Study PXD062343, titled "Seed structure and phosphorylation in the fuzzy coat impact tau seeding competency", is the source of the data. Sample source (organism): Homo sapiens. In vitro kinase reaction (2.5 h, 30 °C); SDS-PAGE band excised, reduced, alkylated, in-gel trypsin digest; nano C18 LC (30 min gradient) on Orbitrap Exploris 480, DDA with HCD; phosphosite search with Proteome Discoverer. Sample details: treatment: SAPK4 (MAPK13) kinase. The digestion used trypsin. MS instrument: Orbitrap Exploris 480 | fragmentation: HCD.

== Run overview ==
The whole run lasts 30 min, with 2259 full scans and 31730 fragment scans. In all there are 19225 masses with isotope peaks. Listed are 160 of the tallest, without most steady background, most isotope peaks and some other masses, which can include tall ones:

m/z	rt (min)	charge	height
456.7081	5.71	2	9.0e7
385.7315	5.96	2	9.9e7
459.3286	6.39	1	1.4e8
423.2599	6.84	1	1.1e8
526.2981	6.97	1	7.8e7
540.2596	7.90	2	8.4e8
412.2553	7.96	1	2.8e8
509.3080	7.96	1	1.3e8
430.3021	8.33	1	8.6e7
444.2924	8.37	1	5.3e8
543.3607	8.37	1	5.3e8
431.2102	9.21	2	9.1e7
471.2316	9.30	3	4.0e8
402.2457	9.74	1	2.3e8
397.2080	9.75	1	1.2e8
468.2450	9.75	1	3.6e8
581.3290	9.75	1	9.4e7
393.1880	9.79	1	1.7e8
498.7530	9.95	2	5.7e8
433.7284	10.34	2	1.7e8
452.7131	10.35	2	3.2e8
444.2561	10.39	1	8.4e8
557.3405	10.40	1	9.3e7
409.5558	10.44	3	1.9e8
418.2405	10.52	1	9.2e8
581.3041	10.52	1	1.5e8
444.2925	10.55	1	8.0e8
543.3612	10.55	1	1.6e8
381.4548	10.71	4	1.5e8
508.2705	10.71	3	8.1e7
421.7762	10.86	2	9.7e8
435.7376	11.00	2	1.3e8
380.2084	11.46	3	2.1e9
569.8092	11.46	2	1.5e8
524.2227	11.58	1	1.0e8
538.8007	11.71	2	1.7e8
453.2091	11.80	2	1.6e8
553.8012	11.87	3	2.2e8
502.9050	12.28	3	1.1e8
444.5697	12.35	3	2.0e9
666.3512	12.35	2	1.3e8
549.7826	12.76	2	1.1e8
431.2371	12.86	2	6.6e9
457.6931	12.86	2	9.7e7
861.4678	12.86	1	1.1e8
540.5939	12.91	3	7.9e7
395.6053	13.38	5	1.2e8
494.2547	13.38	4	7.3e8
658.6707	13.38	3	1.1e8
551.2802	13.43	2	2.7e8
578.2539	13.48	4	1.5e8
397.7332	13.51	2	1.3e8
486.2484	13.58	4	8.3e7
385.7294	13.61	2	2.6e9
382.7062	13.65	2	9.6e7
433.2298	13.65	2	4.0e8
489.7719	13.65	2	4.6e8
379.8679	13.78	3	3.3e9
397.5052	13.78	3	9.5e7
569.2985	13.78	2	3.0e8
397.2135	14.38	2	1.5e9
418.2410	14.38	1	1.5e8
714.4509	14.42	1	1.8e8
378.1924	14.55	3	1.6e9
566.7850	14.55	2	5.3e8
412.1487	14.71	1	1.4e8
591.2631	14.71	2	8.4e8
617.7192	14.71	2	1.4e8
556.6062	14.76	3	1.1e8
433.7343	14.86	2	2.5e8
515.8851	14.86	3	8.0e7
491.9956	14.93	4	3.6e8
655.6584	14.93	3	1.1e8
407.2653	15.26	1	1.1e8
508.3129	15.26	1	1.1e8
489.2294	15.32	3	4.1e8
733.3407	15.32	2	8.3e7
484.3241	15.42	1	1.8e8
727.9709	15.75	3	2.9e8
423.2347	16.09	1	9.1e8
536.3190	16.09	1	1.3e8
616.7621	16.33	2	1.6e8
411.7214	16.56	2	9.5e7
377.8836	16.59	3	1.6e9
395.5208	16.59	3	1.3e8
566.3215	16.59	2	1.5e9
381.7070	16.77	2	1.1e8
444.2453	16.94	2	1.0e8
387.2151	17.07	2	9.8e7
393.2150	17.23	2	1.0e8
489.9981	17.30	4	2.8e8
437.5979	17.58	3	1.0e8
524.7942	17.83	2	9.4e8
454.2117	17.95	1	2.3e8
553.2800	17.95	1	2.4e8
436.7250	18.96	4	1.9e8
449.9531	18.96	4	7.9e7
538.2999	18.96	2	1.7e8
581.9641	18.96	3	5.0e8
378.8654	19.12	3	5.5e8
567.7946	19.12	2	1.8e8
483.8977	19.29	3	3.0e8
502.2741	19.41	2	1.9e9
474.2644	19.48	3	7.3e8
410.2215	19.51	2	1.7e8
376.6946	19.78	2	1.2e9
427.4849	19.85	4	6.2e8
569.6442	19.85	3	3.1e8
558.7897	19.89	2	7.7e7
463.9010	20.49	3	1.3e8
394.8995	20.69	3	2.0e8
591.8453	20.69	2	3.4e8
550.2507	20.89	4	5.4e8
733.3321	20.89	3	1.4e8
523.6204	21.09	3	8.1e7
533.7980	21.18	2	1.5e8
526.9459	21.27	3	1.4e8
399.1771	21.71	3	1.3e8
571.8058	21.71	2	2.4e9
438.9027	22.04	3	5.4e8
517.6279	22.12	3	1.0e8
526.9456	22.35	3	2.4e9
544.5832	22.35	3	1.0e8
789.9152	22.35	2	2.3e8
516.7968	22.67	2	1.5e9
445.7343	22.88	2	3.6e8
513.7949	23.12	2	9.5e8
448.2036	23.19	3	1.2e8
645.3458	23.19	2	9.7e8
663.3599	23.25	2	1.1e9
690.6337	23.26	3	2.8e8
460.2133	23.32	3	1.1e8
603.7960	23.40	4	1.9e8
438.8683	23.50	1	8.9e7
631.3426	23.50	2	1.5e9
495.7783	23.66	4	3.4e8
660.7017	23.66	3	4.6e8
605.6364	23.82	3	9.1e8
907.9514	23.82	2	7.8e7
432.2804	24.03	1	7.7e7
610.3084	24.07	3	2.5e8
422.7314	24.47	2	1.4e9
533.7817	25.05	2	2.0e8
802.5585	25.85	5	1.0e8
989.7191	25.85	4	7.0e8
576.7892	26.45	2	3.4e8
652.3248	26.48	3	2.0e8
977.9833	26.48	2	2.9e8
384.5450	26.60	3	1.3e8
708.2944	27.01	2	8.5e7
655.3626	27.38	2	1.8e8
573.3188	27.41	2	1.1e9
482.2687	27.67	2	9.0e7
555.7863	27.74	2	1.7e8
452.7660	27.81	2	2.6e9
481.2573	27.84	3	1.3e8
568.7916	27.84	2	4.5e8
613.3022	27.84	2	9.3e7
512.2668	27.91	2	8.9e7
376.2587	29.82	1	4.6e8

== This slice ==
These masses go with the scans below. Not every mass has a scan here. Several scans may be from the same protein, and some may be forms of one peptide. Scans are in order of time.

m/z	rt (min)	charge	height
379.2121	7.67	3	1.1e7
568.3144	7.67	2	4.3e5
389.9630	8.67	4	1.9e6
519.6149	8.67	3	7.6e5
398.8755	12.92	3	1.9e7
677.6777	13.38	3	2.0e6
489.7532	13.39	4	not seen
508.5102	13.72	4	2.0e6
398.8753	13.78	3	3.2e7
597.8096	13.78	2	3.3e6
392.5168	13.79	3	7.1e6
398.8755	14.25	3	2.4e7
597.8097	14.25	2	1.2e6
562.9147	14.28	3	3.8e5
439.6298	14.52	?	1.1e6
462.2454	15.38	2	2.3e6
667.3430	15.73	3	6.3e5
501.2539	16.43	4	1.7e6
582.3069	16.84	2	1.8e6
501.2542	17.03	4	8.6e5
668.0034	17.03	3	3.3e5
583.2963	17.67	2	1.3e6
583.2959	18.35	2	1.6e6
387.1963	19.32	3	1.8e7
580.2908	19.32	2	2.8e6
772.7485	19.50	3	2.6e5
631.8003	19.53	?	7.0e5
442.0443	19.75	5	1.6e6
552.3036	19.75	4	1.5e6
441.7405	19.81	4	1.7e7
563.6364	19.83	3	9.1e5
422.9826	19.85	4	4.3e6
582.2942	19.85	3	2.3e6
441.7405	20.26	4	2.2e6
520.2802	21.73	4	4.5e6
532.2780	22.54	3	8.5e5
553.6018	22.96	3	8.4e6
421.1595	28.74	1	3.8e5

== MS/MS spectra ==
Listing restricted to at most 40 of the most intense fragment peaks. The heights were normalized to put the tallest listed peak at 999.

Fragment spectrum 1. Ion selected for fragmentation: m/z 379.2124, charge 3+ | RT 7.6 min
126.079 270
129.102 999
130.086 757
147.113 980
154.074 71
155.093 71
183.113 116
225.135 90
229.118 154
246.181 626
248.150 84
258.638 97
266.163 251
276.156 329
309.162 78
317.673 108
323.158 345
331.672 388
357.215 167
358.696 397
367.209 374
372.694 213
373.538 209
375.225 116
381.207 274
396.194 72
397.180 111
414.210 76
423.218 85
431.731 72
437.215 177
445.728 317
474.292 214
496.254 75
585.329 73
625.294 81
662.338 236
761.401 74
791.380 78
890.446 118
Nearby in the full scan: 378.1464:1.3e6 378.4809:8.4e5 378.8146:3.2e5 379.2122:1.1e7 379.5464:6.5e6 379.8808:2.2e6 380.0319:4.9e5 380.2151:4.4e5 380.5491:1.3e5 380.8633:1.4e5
Identified fragments:
147.113 y1 +K
246.181 y2 +V
375.225 y3 +E
474.292 y4 +V
266.163 b2 +HK
662.338 b7
331.672 b7^2
761.401 b8 +V
381.207 b8^2
890.446 b9 +E
445.728 b9^2
129.102 y1-H2O
130.086 y1-NH3
357.215 y3-H2O
585.329 y5-NH3
248.150 b2-H2O
258.638 b6-H2O^2
323.158 b7-NH3^2
372.694 b8-NH3^2
437.215 b9-NH3^2
373.538 prec-NH3^3
229.118 int VE
397.180 int PGGGQ
496.254 int PGGGQV
First choice: HKPGGGQVEVK, almost certain
Source protein: Microtubule-associated protein tau (MAPT, P10636)

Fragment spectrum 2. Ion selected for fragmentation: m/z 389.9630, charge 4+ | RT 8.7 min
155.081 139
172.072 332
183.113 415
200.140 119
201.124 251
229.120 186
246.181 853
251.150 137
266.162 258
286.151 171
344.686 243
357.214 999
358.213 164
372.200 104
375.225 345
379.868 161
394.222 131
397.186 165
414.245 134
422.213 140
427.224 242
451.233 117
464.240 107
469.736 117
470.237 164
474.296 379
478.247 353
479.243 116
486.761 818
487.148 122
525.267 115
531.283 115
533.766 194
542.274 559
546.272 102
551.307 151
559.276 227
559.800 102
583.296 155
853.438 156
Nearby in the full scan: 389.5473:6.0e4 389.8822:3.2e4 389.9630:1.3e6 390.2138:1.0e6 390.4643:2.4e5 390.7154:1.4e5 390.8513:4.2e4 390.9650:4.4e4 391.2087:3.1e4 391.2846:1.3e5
Compared with scan 1, this peptide measures about 421.21 Da heavier. The peaks in common include scan 1's y2, y3 and y4. Shifted by that mass, divided by the ion's charge: that scan's b7^2 to 542.274 (b11^2 here).
Identified fragments:
246.181 y2 +VK
375.225 y3 +E
474.296 y4 +V
172.072 b2 +GN
422.213 b4 +IH
559.276 b5 +H
478.247 b10^2
542.274 b11^2 +Q
357.214 y3-H2O
853.438 y9-NH3
427.224 y9-NH3^2
559.800 y11-NH3^2
469.736 b10-NH3^2
533.766 b11-NH3^2
583.296 b12-NH3^2
394.222 a4
531.283 a5
155.081 int PG
201.124 int VE-CO
229.120 int VE
251.150 int IH
266.162 int HK
397.186 int PGGGQ
First choice: GNIHHKPGGGQVEVK, almost certain
Source protein: Microtubule-associated protein tau (MAPT, P10636)

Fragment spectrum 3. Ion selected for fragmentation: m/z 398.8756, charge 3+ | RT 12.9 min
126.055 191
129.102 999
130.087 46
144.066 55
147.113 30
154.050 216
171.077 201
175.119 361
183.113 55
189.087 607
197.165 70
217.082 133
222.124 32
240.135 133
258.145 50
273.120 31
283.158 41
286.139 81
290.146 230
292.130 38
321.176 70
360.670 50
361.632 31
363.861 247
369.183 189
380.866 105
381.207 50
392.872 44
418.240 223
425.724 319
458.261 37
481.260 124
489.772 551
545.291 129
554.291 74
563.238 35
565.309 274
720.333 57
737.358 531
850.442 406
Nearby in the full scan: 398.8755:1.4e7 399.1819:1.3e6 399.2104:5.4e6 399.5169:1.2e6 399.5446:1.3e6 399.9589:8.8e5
Identified fragments:
175.119 y1 +R
290.146 y2 +D
418.240 y3 +K
565.309 y4 +F
283.158 y4^2
737.358 y5 +D[Carbamidomethyl]
369.183 y5^2
850.442 y6 +L
425.724 y6^2
489.772 y7^2 +K
554.291 y8^2 +E
217.082 b2 +SE
458.261 b4 +KL
273.120 y2-NH3
720.333 y5-NH3
360.670 y5-NH3^2
481.260 y7-NH3^2
545.291 y8-H2O^2
189.087 a2
392.872 prec-H2O^3
240.135 int EK-H2O
258.145 int EK
286.139 int LD[Carbamidomethyl]
First choice: SEKLD[Carbamidomethyl]FKDR, highly likely
Source protein: Microtubule-associated protein tau (MAPT, P10636)

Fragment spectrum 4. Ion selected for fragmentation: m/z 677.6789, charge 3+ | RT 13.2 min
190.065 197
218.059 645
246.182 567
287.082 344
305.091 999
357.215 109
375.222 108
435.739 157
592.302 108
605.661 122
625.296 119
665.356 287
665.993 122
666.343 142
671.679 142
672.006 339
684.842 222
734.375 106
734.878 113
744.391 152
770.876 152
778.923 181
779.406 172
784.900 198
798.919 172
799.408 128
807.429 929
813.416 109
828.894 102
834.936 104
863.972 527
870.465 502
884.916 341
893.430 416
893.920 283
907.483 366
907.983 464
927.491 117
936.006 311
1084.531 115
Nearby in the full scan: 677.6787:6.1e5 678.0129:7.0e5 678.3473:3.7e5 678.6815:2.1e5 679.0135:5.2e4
Identified fragments:
246.182 y2 +VK
375.222 y3 +E
870.465 y9
435.739 y9^2
665.356 y12^2 +HH[Carbamidomethyl]K
778.923 y14^2 +NI
807.429 y15^2 +G
863.972 y16^2 +L
907.483 y17^2 +S
936.006 y18^2 +G
218.059 b2 +C[Carbamidomethyl]G
305.091 b3 +S
828.894 b16^2
893.430 b17^2 +E
357.215 y3-H2O
798.919 y15-NH3^2
927.491 y18-NH3^2
287.082 b3-H2O
884.916 b17-NH3^2
190.065 a2
671.679 prec-H2O^3
672.006 prec-NH3^3
907.983 y17^2+i
First choice: C[Carbamidomethyl]GSLGNIHH[Carbamidomethyl]KPGGGQVEVK, less likely; else C[Carbamidomethyl]GSLGNIH[Carbamidomethyl]HKPGGGQVEVK, less likely; else C[Carbamidomethyl]GSLGNIHHK[Carbamidomethyl]PGGGQVEVK, less likely
Source protein: Microtubule-associated protein tau (MAPT, P10636), if the peptide is right

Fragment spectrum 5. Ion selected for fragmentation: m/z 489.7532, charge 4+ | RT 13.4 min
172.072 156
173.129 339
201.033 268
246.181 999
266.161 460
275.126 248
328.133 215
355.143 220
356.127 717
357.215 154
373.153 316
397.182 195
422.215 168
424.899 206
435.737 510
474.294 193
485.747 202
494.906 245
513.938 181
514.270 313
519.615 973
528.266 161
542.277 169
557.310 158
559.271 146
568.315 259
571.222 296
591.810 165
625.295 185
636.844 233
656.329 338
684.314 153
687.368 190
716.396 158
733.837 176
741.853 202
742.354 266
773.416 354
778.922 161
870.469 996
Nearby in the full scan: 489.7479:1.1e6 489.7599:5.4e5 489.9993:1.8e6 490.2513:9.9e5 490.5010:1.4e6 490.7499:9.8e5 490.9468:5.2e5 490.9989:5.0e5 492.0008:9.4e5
Against scan 2, the neutral mass is about 399.16 Da heavier. Recurring here: scan 2's y2 and y4. Moved by the same mass, divided by the ion's charge: scan 2's b11^2 to 741.853 (b15^2 here).
Identified fragments:
246.181 y2 +VK
474.294 y4 +VE
716.396 y7 +GGQ
773.416 y8 +G
870.469 y9 +P
435.737 y9^2
568.315 y11^2 +HK
636.844 y12^2 +H
424.899 y12^3
778.922 y15^2 +GNI
519.615 y15^3
557.310 y16^3 +L
684.314 b7
741.853 b15^2
494.906 b15^3
357.215 y3-H2O
172.072 int GN
266.161 int HK
275.126 int HH
397.182 int PGGGQ
422.215 int GNIH
742.354 b15^2+i
First choice: C[Carbamidomethyl]GS[Dehydrated]LGNIHHKPGGGQVEVK, highly likely
Source protein: Microtubule-associated protein tau (MAPT, P10636)

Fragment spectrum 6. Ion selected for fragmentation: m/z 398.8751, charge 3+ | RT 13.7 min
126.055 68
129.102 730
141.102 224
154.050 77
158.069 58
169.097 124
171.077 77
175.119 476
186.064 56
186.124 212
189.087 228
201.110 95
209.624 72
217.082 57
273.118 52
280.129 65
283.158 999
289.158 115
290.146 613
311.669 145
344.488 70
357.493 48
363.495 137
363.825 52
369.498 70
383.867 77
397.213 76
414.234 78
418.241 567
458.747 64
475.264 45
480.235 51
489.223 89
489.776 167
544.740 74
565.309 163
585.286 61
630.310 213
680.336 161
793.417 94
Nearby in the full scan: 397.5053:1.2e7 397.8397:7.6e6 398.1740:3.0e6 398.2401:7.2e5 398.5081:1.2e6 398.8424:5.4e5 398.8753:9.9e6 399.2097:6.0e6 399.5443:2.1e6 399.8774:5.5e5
The same precursor as scan 3. A modification may sit on another residue here, which would move the fragments between the two sites. Recurring here: scan 3's b2, y1, y2, y3, y4, y4^2 and y7^2.
Identified fragments:
175.119 y1 +R
290.146 y2 +D
418.241 y3 +K
209.624 y3^2
565.309 y4 +F
283.158 y4^2
680.336 y5 +D
793.417 y6 +L
397.213 y6^2
489.776 y7^2 +K[Carbamidomethyl]
217.082 b2 +SE
630.310 b5 +K[Carbamidomethyl]LD
273.118 y2-NH3
201.110 y3-NH3^2
189.087 a2
414.234 int K[Carbamidomethyl]LD
First choice: SEK[Carbamidomethyl]LDFKDR, more likely than not
Source protein: Microtubule-associated protein tau (MAPT, P10636), if the peptide is right

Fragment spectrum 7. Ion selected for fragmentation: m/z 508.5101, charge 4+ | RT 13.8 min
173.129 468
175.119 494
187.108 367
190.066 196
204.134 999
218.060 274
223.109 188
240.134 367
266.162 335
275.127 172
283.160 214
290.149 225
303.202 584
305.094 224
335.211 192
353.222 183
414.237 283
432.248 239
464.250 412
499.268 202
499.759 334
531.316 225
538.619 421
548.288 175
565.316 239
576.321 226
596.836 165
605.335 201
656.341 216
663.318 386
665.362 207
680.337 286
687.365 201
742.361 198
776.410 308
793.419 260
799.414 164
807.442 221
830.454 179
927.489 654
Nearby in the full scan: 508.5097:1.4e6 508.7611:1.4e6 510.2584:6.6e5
Identified fragments: nothing assigned
First choice: unidentified

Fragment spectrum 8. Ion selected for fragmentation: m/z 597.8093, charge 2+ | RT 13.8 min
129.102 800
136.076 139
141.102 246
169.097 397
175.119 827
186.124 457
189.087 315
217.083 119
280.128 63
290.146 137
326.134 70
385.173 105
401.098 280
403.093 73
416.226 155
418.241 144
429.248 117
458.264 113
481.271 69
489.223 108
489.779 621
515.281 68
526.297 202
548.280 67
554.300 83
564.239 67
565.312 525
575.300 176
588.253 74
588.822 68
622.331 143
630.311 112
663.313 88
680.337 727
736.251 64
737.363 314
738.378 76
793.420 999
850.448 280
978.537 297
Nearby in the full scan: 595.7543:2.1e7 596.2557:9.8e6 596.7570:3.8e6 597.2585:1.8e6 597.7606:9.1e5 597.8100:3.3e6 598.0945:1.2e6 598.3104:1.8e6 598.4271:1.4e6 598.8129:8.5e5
The same neutral mass as scan 3, at another charge. A modification may sit on another residue here, which would move the fragments between the two sites. The peaks in common include that scan's b2, y1, y2, y3, y4 and y8^2.
Identified fragments:
175.119 y1 +R
290.146 y2 +D
418.241 y3 +K
565.312 y4 +F
680.337 y5 +D
793.420 y6 +L
978.537 y7 +K[Carbamidomethyl]
554.300 y8^2 +E
217.083 b2 +SE
515.281 b4 +K[Carbamidomethyl]L
630.311 b5 +D
548.280 y4-NH3
663.313 y5-NH3
385.173 b3-NH3
189.087 a2
First choice: SEK[Carbamidomethyl]LDFKDR, more likely than not
Source protein: Microtubule-associated protein tau (MAPT, P10636), if the peptide is right

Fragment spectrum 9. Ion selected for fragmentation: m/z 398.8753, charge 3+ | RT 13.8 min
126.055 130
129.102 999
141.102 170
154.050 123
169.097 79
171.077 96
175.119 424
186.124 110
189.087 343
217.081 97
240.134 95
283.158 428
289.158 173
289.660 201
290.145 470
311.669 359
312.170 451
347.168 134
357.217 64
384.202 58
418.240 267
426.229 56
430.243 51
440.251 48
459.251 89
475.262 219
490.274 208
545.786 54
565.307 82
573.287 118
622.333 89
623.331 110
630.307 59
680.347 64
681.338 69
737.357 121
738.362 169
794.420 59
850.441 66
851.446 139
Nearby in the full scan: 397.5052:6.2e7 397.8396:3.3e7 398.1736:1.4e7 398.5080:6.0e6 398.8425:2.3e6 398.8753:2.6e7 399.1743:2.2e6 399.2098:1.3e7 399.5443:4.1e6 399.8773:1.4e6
Identified fragments:
175.119 y1 +R
347.168 y2 +D[Carbamidomethyl]
475.262 y3 +K
622.333 y4 +F
311.669 y4^2
737.357 y5 +D
850.441 y6 +L
217.081 b2 +SE
573.287 b5 +KLD
440.251 b4-H2O
189.087 a2
First choice: SEKLDFKD[Carbamidomethyl]R, less likely; else SEKLDFK[Carbamidomethyl]DR, less likely; else SEKLD[Carbamidomethyl]FKDR, less likely
Source protein: Microtubule-associated protein tau (MAPT, P10636), if the peptide is right

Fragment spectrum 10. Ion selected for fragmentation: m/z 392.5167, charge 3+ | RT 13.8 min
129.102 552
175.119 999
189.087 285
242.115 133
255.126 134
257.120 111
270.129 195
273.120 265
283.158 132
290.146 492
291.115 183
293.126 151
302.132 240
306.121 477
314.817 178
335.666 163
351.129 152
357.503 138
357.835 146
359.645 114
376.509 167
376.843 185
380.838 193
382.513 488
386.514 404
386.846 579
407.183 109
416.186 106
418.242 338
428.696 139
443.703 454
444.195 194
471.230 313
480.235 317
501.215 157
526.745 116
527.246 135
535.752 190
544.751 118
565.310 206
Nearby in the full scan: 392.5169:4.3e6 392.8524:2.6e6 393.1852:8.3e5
Against scan 3, the neutral mass is about 19.08 Da lighter. Recurring here: scan 3's y1, y2, y3, y4 and y4^2. Shifted by that mass, divided by the ion's charge: scan 3's y5^2 to 359.645, y6^2 to 416.186, y7^2 to 480.235, y8^2 to 544.751.
Identified fragments:
175.119 y1 +R
290.146 y2 +D
418.242 y3 +K
565.310 y4 +F
283.158 y4^2
359.645 y5^2 +D[Cation:Ca]
416.186 y6^2 +L
480.235 y7^2 +K
544.751 y8^2 +E
306.121 b5^2
443.703 b7^2 +FK
501.215 b8^2 +D
273.120 y2-NH3
351.129 y5-NH3^2
407.183 y6-H2O^2
471.230 y7-H2O^2
535.752 y8-H2O^2
189.087 a2
386.514 prec-H2O^3
386.846 prec-H2O^3+i
First choice: SEKLDFKDR, carrying a calcium ion in place of two protons (+37.947 Da) at an undetermined site, highly likely
Source protein: Microtubule-associated protein tau (MAPT, P10636)

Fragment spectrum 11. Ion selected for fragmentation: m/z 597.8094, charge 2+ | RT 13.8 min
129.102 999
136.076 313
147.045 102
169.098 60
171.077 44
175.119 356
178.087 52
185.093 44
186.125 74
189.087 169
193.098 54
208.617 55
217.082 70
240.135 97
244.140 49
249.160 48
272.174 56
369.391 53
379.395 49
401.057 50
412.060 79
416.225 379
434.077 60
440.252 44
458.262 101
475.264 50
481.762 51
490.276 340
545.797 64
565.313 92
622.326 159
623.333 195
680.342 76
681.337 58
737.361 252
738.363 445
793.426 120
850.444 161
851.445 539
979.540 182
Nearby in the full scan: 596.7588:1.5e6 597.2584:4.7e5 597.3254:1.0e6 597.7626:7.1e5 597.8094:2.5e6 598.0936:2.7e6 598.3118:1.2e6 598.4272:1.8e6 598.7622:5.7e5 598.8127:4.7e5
Identified fragments:
175.119 y1 +R
475.264 y3 +KD[Carbamidomethyl]
622.326 y4 +F
737.361 y5 +D
850.444 y6 +L
217.082 b2 +SE
458.262 b4 +KL
440.252 b4-H2O
189.087 a2
First choice: SEKLDFKD[Carbamidomethyl]R, about even; else SEKLDFK[Carbamidomethyl]DR, less likely
Source protein: Microtubule-associated protein tau (MAPT, P10636), if the peptide is right

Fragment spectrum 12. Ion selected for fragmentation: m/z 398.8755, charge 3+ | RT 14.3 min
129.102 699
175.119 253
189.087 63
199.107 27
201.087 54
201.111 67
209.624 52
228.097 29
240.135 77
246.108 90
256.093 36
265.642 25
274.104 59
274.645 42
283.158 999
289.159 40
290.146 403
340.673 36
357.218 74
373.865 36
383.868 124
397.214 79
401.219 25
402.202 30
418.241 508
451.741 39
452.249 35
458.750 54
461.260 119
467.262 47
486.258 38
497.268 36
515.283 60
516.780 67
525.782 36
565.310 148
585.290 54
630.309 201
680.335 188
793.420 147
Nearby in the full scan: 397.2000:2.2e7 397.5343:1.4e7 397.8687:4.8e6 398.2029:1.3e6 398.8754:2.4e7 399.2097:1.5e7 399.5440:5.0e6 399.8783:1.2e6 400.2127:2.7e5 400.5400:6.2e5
Same precursor as scan 3. A modification may sit on another residue here, which would move the fragments between the two sites. The peaks in common include scan 3's y1, y2, y3, y4 and y4^2.
Identified fragments:
175.119 y1 +R
290.146 y2 +D
418.241 y3 +K
209.624 y3^2
565.310 y4 +F
283.158 y4^2
680.335 y5 +D
340.673 y5^2
793.420 y6 +L
397.214 y6^2
461.260 y7^2 +K
525.782 y8^2 +E
274.104 b2 +[Carbamidomethyl]-SE
402.202 b3 +K
515.283 b4 +L
630.309 b5 +D
401.219 y3-NH3
201.111 y3-NH3^2
274.645 y4-NH3^2
516.780 y8-H2O^2
256.093 b2-H2O
497.268 b4-H2O
246.108 a2
486.258 int EKLD
First choice: [Carbamidomethyl]-SEKLDFKDR, highly likely
Source protein: Microtubule-associated protein tau (MAPT, P10636)

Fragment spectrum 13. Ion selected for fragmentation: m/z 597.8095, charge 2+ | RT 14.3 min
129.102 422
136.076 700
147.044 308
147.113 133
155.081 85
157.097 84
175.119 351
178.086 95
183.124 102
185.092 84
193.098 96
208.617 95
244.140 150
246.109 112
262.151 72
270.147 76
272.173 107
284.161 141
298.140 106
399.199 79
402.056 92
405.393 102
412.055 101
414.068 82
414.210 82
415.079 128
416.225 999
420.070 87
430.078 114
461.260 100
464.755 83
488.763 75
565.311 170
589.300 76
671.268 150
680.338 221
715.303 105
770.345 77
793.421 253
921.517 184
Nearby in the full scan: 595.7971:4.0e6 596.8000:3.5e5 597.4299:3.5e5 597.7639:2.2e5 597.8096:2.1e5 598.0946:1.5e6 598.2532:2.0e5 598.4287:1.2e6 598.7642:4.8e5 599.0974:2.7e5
Identified fragments:
175.119 y1 +R
565.311 y4 +FKD
680.338 y5 +D
793.421 y6 +L
921.517 y7 +K
461.260 y7^2
246.109 a2
589.300 prec-NH3^2
First choice: SE[Carbamidomethyl]KLDFKDR, about even; else [Carbamidomethyl]-SEKLDFKDR, less likely
Source protein: Microtubule-associated protein tau (MAPT, P10636), if the peptide is right

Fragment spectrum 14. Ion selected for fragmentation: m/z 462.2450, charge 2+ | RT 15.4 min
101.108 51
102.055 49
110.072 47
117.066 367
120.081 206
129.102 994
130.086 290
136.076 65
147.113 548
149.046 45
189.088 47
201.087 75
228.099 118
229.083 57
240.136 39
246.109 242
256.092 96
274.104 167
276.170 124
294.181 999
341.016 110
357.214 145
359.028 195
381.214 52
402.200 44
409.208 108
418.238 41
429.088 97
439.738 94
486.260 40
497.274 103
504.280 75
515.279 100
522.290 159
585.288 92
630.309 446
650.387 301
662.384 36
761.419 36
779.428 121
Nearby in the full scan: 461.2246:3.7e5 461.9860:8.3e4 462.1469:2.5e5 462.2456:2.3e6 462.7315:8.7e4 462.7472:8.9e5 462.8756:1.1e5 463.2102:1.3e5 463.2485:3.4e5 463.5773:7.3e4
Against scan 12, this peptide measures about 271.13 Da lighter. Recurring here: that scan's b2, b3, b4 and b5. Moved by the same mass: scan 12's y3 to 147.113 (y1 here), y4 to 294.181 (y2 here), y5 to 409.208 (y3 here), y6 to 522.290 (y4 here).
Identified fragments:
147.113 y1 +K
294.181 y2 +F
409.208 y3 +D
522.290 y4 +L
650.387 y5 +K
779.428 y6 +E
274.104 b2 +[Carbamidomethyl]-SE
402.200 b3 +K
515.279 b4 +L
630.309 b5 +D
129.102 y1-H2O
130.086 y1-NH3
276.170 y2-H2O
504.280 y4-H2O
761.419 y6-H2O
381.214 y6-H2O^2
256.092 b2-H2O
497.274 b4-H2O
117.066 a1
246.109 a2
357.214 int KLD
486.260 int EKLD
101.108 imm(K)
102.055 imm(E)
120.081 imm(F)
First choice: [Carbamidomethyl]-SEKLDFK, highly likely
Source protein: Microtubule-associated protein tau (MAPT, P10636)

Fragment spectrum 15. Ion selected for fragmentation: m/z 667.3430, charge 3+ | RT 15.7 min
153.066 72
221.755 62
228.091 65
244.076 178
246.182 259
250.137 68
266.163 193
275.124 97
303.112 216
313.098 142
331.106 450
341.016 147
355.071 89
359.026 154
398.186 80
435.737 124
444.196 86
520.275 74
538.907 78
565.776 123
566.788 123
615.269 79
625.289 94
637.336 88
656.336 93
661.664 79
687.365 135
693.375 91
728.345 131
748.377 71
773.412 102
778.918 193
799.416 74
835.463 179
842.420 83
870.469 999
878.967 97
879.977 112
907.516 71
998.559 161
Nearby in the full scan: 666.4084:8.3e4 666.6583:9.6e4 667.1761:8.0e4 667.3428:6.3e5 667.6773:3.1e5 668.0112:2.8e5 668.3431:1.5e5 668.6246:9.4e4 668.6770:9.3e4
Compared with scan 5, the neutral mass is about 44.02 Da heavier. Shared peaks include scan 5's y2, y8, y9, y9^2 and y15^2. Shifted by that mass: scan 5's b7 to 728.345.
Identified fragments:
246.182 y2 +VK
773.412 y8
870.469 y9 +P
435.737 y9^2
998.559 y10 +K
693.375 y13^2 +IHH
778.918 y15^2 +GN
835.463 y16^2 +L
878.967 y17^2 +S
244.076 b2 +[Delta:H(2)C(2)]-C[Carbamidomethyl]G
331.106 b3 +S
444.196 b4 +L
728.345 b7 +GNI
565.776 b10^2 +HHK
313.098 b3-H2O
303.112 a3
661.664 prec-NH3^3
266.163 int HK
275.124 int HH
First choice: [Delta:H(2)C(2)]-C[Carbamidomethyl]GSLGNIHHKPGGGQVEVK, highly likely
Source protein: Microtubule-associated protein tau (MAPT, P10636)

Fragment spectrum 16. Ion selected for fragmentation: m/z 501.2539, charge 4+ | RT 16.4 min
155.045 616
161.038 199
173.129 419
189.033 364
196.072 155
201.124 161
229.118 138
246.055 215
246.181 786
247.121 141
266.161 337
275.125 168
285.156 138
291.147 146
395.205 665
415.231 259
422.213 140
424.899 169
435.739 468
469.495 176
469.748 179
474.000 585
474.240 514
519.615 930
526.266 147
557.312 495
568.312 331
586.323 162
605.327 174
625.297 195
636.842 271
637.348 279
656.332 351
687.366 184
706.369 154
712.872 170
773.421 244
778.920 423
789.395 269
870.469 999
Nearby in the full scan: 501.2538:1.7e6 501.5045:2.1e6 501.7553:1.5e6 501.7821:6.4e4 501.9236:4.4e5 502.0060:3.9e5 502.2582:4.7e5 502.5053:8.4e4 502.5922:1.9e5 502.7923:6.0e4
Identified fragments:
246.181 y2 +VK
773.421 y8
870.469 y9 +P
435.739 y9^2
568.312 y11^2 +HK
636.842 y12^2 +H
424.899 y12^3
778.920 y15^2 +GNI
519.615 y15^3
557.312 y16^3 +L
586.323 y17^3 +S
605.327 y18^3 +G
189.033 b1 +[Formyl]-C[Carbamidomethyl]
246.055 b2 +G
161.038 a1
173.129 int SL-CO
201.124 int SL
229.118 int VE
266.161 int HK
275.125 int HH
285.156 int LGN
422.213 int GNIH
637.348 y12^2+i
First choice: [Formyl]-C[Carbamidomethyl]GSLGNIHHKPGGGQVEVK, less likely; else C[Carbamidomethyl]GS[Formyl]LGNIHHKPGGGQVEVK, less likely
Source protein: Microtubule-associated protein tau (MAPT, P10636), if the peptide is right

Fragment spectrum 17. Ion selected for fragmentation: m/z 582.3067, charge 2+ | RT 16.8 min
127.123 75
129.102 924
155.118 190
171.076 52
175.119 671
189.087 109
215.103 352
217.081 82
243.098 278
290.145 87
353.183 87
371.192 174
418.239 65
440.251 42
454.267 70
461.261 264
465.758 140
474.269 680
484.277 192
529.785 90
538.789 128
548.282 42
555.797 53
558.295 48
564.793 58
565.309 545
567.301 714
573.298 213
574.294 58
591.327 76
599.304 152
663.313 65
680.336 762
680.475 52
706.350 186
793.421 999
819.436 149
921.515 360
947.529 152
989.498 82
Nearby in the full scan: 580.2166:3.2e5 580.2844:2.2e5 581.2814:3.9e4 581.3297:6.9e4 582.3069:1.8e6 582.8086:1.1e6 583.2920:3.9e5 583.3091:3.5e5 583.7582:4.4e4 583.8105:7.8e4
Against scan 12, this peptide measures about 31.01 Da lighter. The peaks in common include that scan's y1, y2, y3, y4, y5, y6 and y7^2. Shifted by that mass: scan 12's b2 to 243.098, b3 to 371.192, b4 to 484.277, b5 to 599.304.
Identified fragments:
175.119 y1 +R
290.145 y2 +D
418.239 y3 +K
565.309 y4 +F
680.336 y5 +D
793.421 y6 +L
921.515 y7 +K
461.261 y7^2
243.098 b2 +[Delta:H(2)C(2)]-SE
371.192 b3 +K
484.277 b4 +L
599.304 b5 +D
989.498 b8 +FKD
548.282 y4-NH3
663.313 y5-NH3
353.183 b3-H2O
215.103 a2
573.298 prec-H2O^2
First choice: [Delta:H(2)C(2)]-SEKLDFKDR, more likely than not
Source protein: Microtubule-associated protein tau (MAPT, P10636), if the peptide is right

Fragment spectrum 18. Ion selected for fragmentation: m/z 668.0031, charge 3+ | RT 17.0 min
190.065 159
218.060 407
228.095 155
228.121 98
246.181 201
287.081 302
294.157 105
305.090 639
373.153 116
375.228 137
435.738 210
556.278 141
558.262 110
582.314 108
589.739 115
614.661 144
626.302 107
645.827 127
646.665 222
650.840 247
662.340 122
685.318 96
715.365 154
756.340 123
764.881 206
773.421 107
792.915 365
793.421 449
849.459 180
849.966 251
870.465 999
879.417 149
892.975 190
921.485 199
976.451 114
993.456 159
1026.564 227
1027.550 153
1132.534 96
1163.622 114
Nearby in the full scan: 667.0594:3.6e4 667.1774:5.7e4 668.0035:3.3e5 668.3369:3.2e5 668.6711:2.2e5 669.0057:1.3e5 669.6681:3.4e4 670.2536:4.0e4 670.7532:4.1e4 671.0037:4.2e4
Relative to scan 15, the neutral mass is about 1.98 Da heavier. The peaks in common include that scan's y2, y8, y9 and y9^2.
Identified fragments:
246.181 y2 +VK
375.228 y3 +E
773.421 y8
870.465 y9 +P
435.738 y9^2
1026.564 y10 +K[Formyl]
1163.622 y11 +H
582.314 y11^2
650.840 y12^2 +H
792.915 y15^2 +GNI
849.459 y16^2 +L
892.975 y17^2 +S
921.485 y18^2 +G
614.661 y18^3
218.060 b2 +C[Carbamidomethyl]G
305.090 b3 +S
976.451 b9
1132.534 b10 +K[Formyl]
287.081 b3-H2O
558.262 b10-NH3^2
756.340 b15-NH3^2
190.065 a2
294.157 int HK[Formyl]
793.421 y15^2+i
849.966 y16^2+i
First choice: C[Carbamidomethyl]GSLGNIHHK[Formyl]PGGGQVEVK, highly likely
Source protein: Microtubule-associated protein tau (MAPT, P10636)

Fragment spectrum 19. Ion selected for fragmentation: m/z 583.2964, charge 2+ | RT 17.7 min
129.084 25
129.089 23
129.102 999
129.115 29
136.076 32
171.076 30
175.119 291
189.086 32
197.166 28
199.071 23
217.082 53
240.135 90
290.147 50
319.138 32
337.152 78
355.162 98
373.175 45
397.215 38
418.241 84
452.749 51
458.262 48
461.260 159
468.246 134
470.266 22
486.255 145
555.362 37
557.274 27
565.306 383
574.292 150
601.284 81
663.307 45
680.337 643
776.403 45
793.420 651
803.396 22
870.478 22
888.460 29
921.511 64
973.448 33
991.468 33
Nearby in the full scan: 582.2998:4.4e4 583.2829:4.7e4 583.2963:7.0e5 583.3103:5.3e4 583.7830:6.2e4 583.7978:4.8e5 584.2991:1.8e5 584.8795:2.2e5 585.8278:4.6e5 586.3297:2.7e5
Relative to scan 12, the neutral mass is about 29.03 Da lighter. The peaks in common include that scan's y1, y2, y3, y4, y5, y6, y6^2 and y7^2. Shifted by that mass: that scan's b3 to 373.175, b4 to 486.255, b5 to 601.284.
Identified fragments:
175.119 y1 +R
290.147 y2 +D
418.241 y3 +K
565.306 y4 +F
680.337 y5 +D
793.420 y6 +L
397.215 y6^2
921.511 y7 +K
461.260 y7^2
373.175 b3 +[Formyl]-SEK
486.255 b4 +L
601.284 b5 +D
991.468 b8 +FKD
663.307 y5-NH3
776.403 y6-NH3
452.749 y7-NH3^2
355.162 b3-H2O
468.246 b4-H2O
217.082 a2
458.262 a4
574.292 prec-H2O^2
129.115 imm(R)
First choice: [Formyl]-SEKLDFKDR, more likely than not; else S[Formyl]EKLDFKDR, less likely
Source protein: Microtubule-associated protein tau (MAPT, P10636)

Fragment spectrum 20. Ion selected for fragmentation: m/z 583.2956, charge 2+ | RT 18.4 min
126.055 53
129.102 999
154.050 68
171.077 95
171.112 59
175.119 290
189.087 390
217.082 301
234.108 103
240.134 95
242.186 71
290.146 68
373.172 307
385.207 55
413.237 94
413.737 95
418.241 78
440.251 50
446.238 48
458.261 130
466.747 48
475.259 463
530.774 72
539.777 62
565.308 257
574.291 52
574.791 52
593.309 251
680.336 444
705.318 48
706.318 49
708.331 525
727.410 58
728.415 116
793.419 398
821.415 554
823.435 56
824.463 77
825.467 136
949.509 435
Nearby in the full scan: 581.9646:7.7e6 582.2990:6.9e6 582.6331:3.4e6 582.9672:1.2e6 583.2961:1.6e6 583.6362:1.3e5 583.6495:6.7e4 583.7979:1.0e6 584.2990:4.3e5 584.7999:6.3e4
Compared with scan 12, the neutral mass is about 29.03 Da lighter. The peaks in common include scan 12's y1, y2, y3, y4, y5 and y6. Shifted by that mass: that scan's b3 to 373.172.
Identified fragments:
175.119 y1 +R
290.146 y2 +D
418.241 y3 +K
565.308 y4 +F
680.336 y5 +D
793.419 y6 +L
949.509 y7 +K[Formyl]
475.259 y7^2
539.777 y8^2 +E
217.082 b2 +SE
373.172 b3 +K[Formyl]
466.747 y7-NH3^2
530.774 y8-H2O^2
189.087 a2
574.291 prec-H2O^2
385.207 int K[Formyl]LD
574.791 prec-H2O^2+i
First choice: SEK[Formyl]LDFKDR, more likely than not; else SEKLDFK[Formyl]DR, less likely
Source protein: Microtubule-associated protein tau (MAPT, P10636)

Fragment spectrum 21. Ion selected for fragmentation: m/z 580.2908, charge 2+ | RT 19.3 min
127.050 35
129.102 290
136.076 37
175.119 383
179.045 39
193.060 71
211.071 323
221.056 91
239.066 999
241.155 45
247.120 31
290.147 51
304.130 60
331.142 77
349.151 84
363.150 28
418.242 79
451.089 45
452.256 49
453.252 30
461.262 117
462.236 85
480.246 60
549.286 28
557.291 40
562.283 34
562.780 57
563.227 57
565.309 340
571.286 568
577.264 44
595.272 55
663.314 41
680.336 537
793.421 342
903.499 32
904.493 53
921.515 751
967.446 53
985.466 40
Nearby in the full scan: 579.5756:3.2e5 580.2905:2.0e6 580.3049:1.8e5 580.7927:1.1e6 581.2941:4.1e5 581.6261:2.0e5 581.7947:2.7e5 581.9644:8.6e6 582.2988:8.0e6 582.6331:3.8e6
Against scan 12, this peptide measures about 35.04 Da lighter. Recurring here: that scan's y1, y2, y3, y4, y5, y6 and y7^2. Shifted by that mass: that scan's b2 to 239.066, b4 to 480.246, b5 to 595.272.
Identified fragments:
175.119 y1 +R
290.147 y2 +D
418.242 y3 +K
565.309 y4 +F
680.336 y5 +D
793.421 y6 +L
921.515 y7 +K
461.262 y7^2
239.066 b2 +SE[Cation:Na]
480.246 b4 +KL
595.272 b5 +D
985.466 b8 +FKD
663.314 y5-NH3
903.499 y7-H2O
904.493 y7-NH3
452.256 y7-H2O^2
221.056 b2-H2O
349.151 b3-H2O
462.236 b4-H2O
577.264 b5-H2O
967.446 b8-H2O
211.071 a2
571.286 prec-H2O^2
First choice: SEKLDFKDR with a sodium ion in place of a proton (+21.982 Da); the site is not settled, highly likely
Source protein: Microtubule-associated protein tau (MAPT, P10636)

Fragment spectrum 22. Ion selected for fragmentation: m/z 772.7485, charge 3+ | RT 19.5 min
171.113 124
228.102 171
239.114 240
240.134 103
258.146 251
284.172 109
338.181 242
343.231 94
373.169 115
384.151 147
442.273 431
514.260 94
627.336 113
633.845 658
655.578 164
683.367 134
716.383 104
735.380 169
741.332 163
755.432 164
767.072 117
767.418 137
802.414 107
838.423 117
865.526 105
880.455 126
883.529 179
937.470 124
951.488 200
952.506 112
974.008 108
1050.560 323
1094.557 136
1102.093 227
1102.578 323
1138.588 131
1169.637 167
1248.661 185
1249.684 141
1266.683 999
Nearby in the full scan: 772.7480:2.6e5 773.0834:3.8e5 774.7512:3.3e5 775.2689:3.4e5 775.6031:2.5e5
Identified fragments:
284.172 y2 +HK
514.260 y4 +ET
627.336 y5 +I
755.432 y6 +K
883.529 y7 +K
442.273 y7^2
1169.637 y11
1266.683 y12 +P
633.845 y12^2
683.367 y13^2 +V
1102.093 y21^2
171.113 b2 +IG
258.146 b3 +S
951.488 b9
1050.560 b10 +V
865.526 y7-H2O
1248.661 y12-H2O
240.134 b3-H2O
767.072 prec-NH3^3
239.114 int TH
338.181 int THV
384.151 int PGGGN[Deamidated]
First choice: IGSLDNITHVPGGGN[Deamidated]KKIETHK, highly likely
Source protein: Microtubule-associated protein tau (MAPT, P10636)

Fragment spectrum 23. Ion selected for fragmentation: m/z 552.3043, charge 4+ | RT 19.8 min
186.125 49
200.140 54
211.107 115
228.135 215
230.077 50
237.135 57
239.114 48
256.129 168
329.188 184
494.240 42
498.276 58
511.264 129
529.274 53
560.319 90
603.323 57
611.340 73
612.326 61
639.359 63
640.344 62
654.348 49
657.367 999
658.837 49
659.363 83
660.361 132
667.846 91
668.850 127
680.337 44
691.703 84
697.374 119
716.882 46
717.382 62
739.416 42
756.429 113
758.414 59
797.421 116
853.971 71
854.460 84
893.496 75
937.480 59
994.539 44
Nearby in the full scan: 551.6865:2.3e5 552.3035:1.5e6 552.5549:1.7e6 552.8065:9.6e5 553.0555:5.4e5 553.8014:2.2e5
Identified fragments:
560.319 y6
657.367 y7 +P
329.188 y7^2
756.429 y8 +V
893.496 y9 +H
994.539 y10 +T
611.340 y12^2 +NI
668.850 y13^2 +D
797.421 y16^2 +GSL
853.971 y17^2 +I
660.361 y19^3 +SK[Carbamidomethyl]
228.135 b2 +VQ
640.344 y7-NH3
211.107 b2-NH3
739.416 b7-H2O
716.882 b13-H2O^2
717.382 b13-NH3^2
200.140 a2
230.077 int DN
237.135 int HV
239.114 int TH
511.264 int PGGGNK
First choice: VQSK[Carbamidomethyl]IGSLDNITHVPGGGNKK, more likely than not
Source protein: Microtubule-associated protein tau (MAPT, P10636), if the peptide is right

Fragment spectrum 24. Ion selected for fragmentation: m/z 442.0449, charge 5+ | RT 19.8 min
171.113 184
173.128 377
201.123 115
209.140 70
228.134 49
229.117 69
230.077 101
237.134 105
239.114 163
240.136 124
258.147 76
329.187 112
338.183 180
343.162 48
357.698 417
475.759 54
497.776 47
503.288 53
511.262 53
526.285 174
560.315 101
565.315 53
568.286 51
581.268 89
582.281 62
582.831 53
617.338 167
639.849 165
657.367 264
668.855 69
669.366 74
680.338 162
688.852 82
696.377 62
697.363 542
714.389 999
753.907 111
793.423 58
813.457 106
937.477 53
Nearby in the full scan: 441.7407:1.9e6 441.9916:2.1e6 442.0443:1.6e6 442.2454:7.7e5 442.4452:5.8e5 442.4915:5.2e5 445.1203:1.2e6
Identified fragments:
503.288 y4
560.315 y5 +G
617.338 y6 +G
714.389 y7 +P
357.698 y7^2
813.457 y8 +V
475.759 y9^2 +H
526.285 y10^2 +T
582.831 y11^2 +I
639.849 y12^2 +N
753.907 y14^2 +LD
228.134 b2 +VQ
171.113 int IG
173.128 int SL-CO
201.123 int SL
209.140 int HV-CO
229.117 int LD
230.077 int DN
237.134 int HV
239.114 int TH
240.136 int IGS-H2O
258.147 int IGS
338.183 int THV
343.162 int LDN
568.286 int PGGGNK[Carbamidomethyl]
First choice: VQSKIGSLDNITHVPGGGNK[Carbamidomethyl]K, more likely than not; else VQSKIGSLDNITHVPGGGNKK[Carbamidomethyl], less likely
Source protein: Microtubule-associated protein tau (MAPT, P10636), if the peptide is right

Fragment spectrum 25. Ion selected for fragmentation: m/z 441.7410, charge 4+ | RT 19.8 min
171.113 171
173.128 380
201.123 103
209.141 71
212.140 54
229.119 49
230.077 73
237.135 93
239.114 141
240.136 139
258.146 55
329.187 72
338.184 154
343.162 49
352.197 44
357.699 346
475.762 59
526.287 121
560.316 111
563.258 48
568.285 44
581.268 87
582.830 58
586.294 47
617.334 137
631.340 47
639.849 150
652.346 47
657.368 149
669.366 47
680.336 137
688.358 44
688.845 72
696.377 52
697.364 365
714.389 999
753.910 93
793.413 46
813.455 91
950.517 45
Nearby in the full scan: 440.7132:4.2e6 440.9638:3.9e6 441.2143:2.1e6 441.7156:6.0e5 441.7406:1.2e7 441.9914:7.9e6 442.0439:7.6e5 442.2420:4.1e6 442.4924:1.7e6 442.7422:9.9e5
Identified fragments: nothing assigned
First choice: none found

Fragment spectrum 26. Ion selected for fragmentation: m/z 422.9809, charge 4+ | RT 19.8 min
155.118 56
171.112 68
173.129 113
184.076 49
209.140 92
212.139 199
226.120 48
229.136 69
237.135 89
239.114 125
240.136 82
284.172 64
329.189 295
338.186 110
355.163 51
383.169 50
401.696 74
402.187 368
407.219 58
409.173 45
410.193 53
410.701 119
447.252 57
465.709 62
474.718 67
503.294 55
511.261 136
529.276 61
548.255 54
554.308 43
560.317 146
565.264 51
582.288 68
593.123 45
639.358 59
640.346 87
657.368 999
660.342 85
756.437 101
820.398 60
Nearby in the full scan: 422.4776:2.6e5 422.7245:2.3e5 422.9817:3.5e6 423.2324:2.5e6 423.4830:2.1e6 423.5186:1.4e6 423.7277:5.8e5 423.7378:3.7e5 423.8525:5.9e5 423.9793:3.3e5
Identified fragments:
503.294 y5
560.317 y6 +G
657.368 y7 +P
329.189 y7^2
756.437 y8 +V
447.252 y9^2 +H
171.112 b2 +IG
240.136 b3 +S[Dehydrated]
582.288 b6 +LDN
640.346 y7-NH3
660.342 y13-NH3^2
565.264 b6-NH3
212.139 a3
209.140 int HV-CO
237.135 int HV
239.114 int TH
355.163 int GS[Dehydrated]LD
383.169 int PGGGN
511.261 int PGGGNK
First choice: IGS[Dehydrated]LDNITHVPGGGNKK, more likely than not; else IGSLD[Dehydrated]NITHVPGGGNKK, less likely
Source protein: Microtubule-associated protein tau (MAPT, P10636), if the peptide is right

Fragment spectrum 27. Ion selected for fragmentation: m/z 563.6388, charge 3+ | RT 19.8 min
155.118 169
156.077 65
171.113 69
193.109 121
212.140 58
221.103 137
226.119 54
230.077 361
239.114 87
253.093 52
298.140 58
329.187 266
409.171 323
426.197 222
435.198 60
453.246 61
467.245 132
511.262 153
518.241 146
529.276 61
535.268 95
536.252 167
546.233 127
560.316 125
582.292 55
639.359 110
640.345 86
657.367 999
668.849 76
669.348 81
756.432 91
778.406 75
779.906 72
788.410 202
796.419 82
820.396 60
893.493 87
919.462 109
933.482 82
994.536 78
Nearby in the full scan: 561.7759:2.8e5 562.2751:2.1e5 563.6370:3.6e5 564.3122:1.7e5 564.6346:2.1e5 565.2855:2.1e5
Identified fragments:
560.316 y6
657.367 y7 +P
329.187 y7^2
756.432 y8 +V
893.493 y9 +H
994.536 y10 +T
668.849 y13^2 +DNI
788.410 y16^2 +GS[Dehydrated]L
171.113 b2 +IG
582.292 b6
796.419 b8 +IT
933.482 b9 +H
467.245 b9^2
640.345 y7-NH3
779.906 y16-NH3^2
778.406 b8-H2O
212.140 a3
221.103 int TH-H2O
230.077 int DN
239.114 int TH
298.140 int S[Dehydrated]LD
511.262 int PGGGNK
669.348 y13^2+i
First choice: IGS[Dehydrated]LDNITHVPGGGNKK, highly likely
Source protein: Microtubule-associated protein tau (MAPT, P10636)

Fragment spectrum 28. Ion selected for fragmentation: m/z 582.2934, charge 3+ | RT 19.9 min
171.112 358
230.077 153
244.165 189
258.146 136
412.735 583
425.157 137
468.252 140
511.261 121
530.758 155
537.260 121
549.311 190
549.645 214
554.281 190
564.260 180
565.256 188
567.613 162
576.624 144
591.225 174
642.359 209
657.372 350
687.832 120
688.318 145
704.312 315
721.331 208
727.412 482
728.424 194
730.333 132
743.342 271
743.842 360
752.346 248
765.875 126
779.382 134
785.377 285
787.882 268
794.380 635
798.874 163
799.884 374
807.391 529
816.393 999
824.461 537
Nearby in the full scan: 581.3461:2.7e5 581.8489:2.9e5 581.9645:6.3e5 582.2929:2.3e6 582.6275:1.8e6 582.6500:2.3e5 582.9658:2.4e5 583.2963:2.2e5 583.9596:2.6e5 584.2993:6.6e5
Identified fragments:
657.372 y7
687.832 y13^2
787.882 y15^2 +SL
816.393 y16^2 +G
171.112 b2 +IG
258.146 b3 +S
799.884 b16^2
779.382 y15-NH3^2
807.391 y16-H2O^2
576.624 prec-NH3^3
511.261 int PGGGNK
First choice: IGSLDNITHVPGGGNKK plus a calcium ion in place of two protons (+37.947 Da), site not determined, about even
Source protein: Microtubule-associated protein tau (MAPT, P10636), if the peptide is right

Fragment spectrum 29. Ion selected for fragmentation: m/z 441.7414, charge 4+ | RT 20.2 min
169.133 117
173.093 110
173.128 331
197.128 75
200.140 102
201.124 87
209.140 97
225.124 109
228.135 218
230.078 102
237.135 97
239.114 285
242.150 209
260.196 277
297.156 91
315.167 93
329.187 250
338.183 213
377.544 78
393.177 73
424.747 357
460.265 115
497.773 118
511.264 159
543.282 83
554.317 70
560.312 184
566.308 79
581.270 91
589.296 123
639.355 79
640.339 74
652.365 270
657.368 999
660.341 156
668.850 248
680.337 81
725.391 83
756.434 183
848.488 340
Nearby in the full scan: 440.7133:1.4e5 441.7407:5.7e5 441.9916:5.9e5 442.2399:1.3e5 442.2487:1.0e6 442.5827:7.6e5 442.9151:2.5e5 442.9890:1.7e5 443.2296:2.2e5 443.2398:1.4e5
Relative to scan 27, the neutral mass is about 75.04 Da heavier. The peaks in common include scan 27's y6, y7, y7^2, y8 and y13^2.
Identified fragments:
560.312 y6
657.368 y7 +P
329.187 y7^2
756.434 y8 +V
497.773 y10^2 +TH
554.317 y11^2 +I
668.850 y13^2 +DN
725.391 y14^2 +L
228.135 b2 +[Carbamidomethyl]-IG
315.167 b3 +S
543.282 b5 +LD
640.339 y7-NH3
660.341 y13-NH3^2
297.156 b3-H2O
200.140 a2
169.133 int VP-CO
173.128 int SL-CO
197.128 int VP
201.124 int SL
209.140 int HV-CO
230.078 int DN
237.135 int HV
239.114 int TH
338.183 int THV
511.264 int PGGGNK
First choice: [Carbamidomethyl]-IGSLDNITHVPGGGNKK, more likely than not
Source protein: Microtubule-associated protein tau (MAPT, P10636), if the peptide is right

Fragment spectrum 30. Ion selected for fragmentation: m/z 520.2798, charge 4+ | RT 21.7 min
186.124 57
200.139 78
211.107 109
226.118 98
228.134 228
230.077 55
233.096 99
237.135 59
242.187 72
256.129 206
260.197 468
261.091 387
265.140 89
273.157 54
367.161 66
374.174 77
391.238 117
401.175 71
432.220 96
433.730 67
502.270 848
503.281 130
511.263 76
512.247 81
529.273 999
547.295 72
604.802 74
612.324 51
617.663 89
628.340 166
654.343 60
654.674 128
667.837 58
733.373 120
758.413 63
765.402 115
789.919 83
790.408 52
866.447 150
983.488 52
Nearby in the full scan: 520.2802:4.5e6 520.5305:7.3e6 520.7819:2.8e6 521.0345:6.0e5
Identified fragments:
432.220 y5
529.273 y6 +P
265.140 y6^2
628.340 y7 +V
765.402 y8 +H
866.447 y9 +T
433.730 y9^2
547.295 y11^2 +NI
604.802 y12^2 +D
733.373 y15^2 +GSL
789.919 y16^2 +I
617.663 y18^3 +SK[Carbamidomethyl]
228.134 b2 +VQ
512.247 y6-NH3
211.107 b2-NH3
200.139 a2
230.077 int DN
237.135 int HV
273.157 int SK[Carbamidomethyl]
First choice: VQSK[Carbamidomethyl]IGSLDNITHVPGGGNK, more likely than not
Source protein: Microtubule-associated protein tau (MAPT, P10636), if the peptide is right

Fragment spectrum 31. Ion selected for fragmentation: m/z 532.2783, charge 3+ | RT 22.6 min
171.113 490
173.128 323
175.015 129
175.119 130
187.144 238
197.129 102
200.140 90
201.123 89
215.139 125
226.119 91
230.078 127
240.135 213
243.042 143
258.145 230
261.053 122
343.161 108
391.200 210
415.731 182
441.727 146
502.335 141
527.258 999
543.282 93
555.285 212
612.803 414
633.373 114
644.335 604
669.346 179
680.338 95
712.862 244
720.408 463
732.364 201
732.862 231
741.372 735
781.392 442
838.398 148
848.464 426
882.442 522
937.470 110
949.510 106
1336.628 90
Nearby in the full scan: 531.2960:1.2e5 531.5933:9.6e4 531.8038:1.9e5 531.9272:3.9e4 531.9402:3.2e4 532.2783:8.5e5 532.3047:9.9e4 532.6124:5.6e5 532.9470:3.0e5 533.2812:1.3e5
Relative to scan 22, this peptide measures about 721.41 Da lighter. Shared peaks include that scan's b2 and b3. Shifted by that mass, divided by the ion's charge: scan 22's y21^2 to 741.372 (y15^2 here).
Identified fragments:
644.335 y7
781.392 y8 +H
391.200 y8^2
882.442 y9 +T
441.727 y9^2
555.285 y11^2 +NI
612.803 y12^2 +D
669.346 y13^2 +L
712.862 y14^2 +S
741.372 y15^2 +G
171.113 b2 +IG
258.145 b3 +S
732.364 y15-H2O^2
732.862 y15-NH3^2
240.135 b3-H2O
173.128 int SL-CO
187.144 int IT-CO
197.129 int IT-H2O
201.123 int SL
215.139 int IT
230.078 int DN
343.161 int LDN
First choice: IGSLDNITHVP[Oxidation]GGGNK, more likely than not
Source protein: Microtubule-associated protein tau (MAPT, P10636), if the peptide is right

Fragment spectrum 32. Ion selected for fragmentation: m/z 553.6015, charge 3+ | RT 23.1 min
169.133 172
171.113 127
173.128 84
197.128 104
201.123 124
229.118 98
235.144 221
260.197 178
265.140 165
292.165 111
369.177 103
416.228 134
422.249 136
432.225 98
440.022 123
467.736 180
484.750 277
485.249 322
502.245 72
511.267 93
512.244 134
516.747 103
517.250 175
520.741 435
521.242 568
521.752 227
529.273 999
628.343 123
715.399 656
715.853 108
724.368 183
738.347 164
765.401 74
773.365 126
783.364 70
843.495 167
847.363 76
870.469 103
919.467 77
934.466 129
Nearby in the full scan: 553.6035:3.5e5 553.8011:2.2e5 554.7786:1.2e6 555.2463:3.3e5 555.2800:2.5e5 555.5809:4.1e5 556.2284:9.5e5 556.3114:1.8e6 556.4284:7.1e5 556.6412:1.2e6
Identified fragments:
432.225 y5
529.273 y6 +P
265.140 y6^2
628.343 y7 +V
765.401 y8 +H
773.365 y15^2
171.113 b2 +IG
512.244 y6-NH3
724.368 y15-H3PO4^2
First choice: IGSLDNIT[Phospho]HVPGGGNK, more likely than not; else IGS[Phospho]LDNITHVPGGGNK, less likely
Source protein: Microtubule-associated protein tau (MAPT, P10636)

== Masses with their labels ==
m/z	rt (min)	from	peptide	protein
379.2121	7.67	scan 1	HKPGGGQVEVK	MAPT
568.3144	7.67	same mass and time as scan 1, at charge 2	HKPGGGQVEVK	MAPT
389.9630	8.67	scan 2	GNIHHKPGGGQVEVK	MAPT
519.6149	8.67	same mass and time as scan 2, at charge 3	GNIHHKPGGGQVEVK	MAPT
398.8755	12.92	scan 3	SEKLD[Carbamidomethyl]FKDR	MAPT
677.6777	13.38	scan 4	C[Carbamidomethyl]GSLGNIHH[Carbamidomethyl]KPGGGQVEVK (only a guess)	MAPT, if the peptide is right
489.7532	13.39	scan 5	C[Carbamidomethyl]GS[Dehydrated]LGNIHHKPGGGQVEVK	MAPT
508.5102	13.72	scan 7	unknown	-
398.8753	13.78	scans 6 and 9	SEK[Carbamidomethyl]LDFKDR (uncertain)	MAPT, if the peptide is right
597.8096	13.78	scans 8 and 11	SEK[Carbamidomethyl]LDFKDR (uncertain)	MAPT, if the peptide is right
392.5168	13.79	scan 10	SEKLDFKDR and a calcium ion in place of two protons (+37.947 Da), position not fixed by the fragments	MAPT
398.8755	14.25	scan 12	[Carbamidomethyl]-SEKLDFKDR	MAPT
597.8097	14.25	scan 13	SE[Carbamidomethyl]KLDFKDR (only a guess)	MAPT, if the peptide is right
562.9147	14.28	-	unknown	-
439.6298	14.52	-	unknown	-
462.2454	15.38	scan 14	[Carbamidomethyl]-SEKLDFK	MAPT
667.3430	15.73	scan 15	[Delta:H(2)C(2)]-C[Carbamidomethyl]GSLGNIHHKPGGGQVEVK	MAPT
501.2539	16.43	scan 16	[Formyl]-C[Carbamidomethyl]GSLGNIHHKPGGGQVEVK (only a guess)	MAPT, if the peptide is right
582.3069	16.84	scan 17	[Delta:H(2)C(2)]-SEKLDFKDR (uncertain)	MAPT, if the peptide is right
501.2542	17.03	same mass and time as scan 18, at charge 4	C[Carbamidomethyl]GSLGNIHHK[Formyl]PGGGQVEVK	MAPT
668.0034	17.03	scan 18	C[Carbamidomethyl]GSLGNIHHK[Formyl]PGGGQVEVK	MAPT
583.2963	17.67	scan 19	[Formyl]-SEKLDFKDR (site uncertain)	MAPT
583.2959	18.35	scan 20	SEK[Formyl]LDFKDR (site uncertain)	MAPT
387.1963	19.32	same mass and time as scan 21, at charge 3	SEKLDFKDR with a sodium ion in place of a proton (+21.982 Da) (unlocalised)	MAPT
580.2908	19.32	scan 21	SEKLDFKDR, carrying a sodium ion in place of a proton (+21.982 Da) at an undetermined site	MAPT
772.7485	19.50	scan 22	IGSLDNITHVPGGGN[Deamidated]KKIETHK	MAPT
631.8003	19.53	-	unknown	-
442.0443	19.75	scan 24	VQSKIGSLDNITHVPGGGNK[Carbamidomethyl]K (uncertain)	MAPT, if the peptide is right
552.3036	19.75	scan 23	VQSK[Carbamidomethyl]IGSLDNITHVPGGGNKK (uncertain)	MAPT, if the peptide is right
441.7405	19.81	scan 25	unknown	-
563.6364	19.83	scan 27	IGS[Dehydrated]LDNITHVPGGGNKK	MAPT
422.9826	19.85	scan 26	IGS[Dehydrated]LDNITHVPGGGNKK (uncertain)	MAPT, if the peptide is right
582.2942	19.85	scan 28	IGSLDNITHVPGGGNKK, carrying a calcium ion in place of two protons (+37.947 Da) at an undetermined site (only a guess)	MAPT, if the peptide is right
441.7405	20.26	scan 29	[Carbamidomethyl]-IGSLDNITHVPGGGNKK (uncertain)	MAPT, if the peptide is right
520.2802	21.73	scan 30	VQSK[Carbamidomethyl]IGSLDNITHVPGGGNK (uncertain)	MAPT, if the peptide is right
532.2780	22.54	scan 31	IGSLDNITHVP[Oxidation]GGGNK (uncertain)	MAPT, if the peptide is right
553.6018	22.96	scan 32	IGSLDNIT[Phospho]HVPGGGNK (site uncertain)	MAPT
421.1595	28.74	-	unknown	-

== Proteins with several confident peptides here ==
- Scans 1, 2, 3, 5, 10, 12, 14, 15, 18, 19, 20, 21, 22, 27 and 32: 8 peptides of Microtubule-associated protein tau (MAPT, P10636). These scans cover residues 639-666 and 671-692 of its 758 residues. Scans 4, 6, 8, 9, 11, 13, 16, 17, 23, 24, 26, 28, 29, 30 and 31 may belong here too.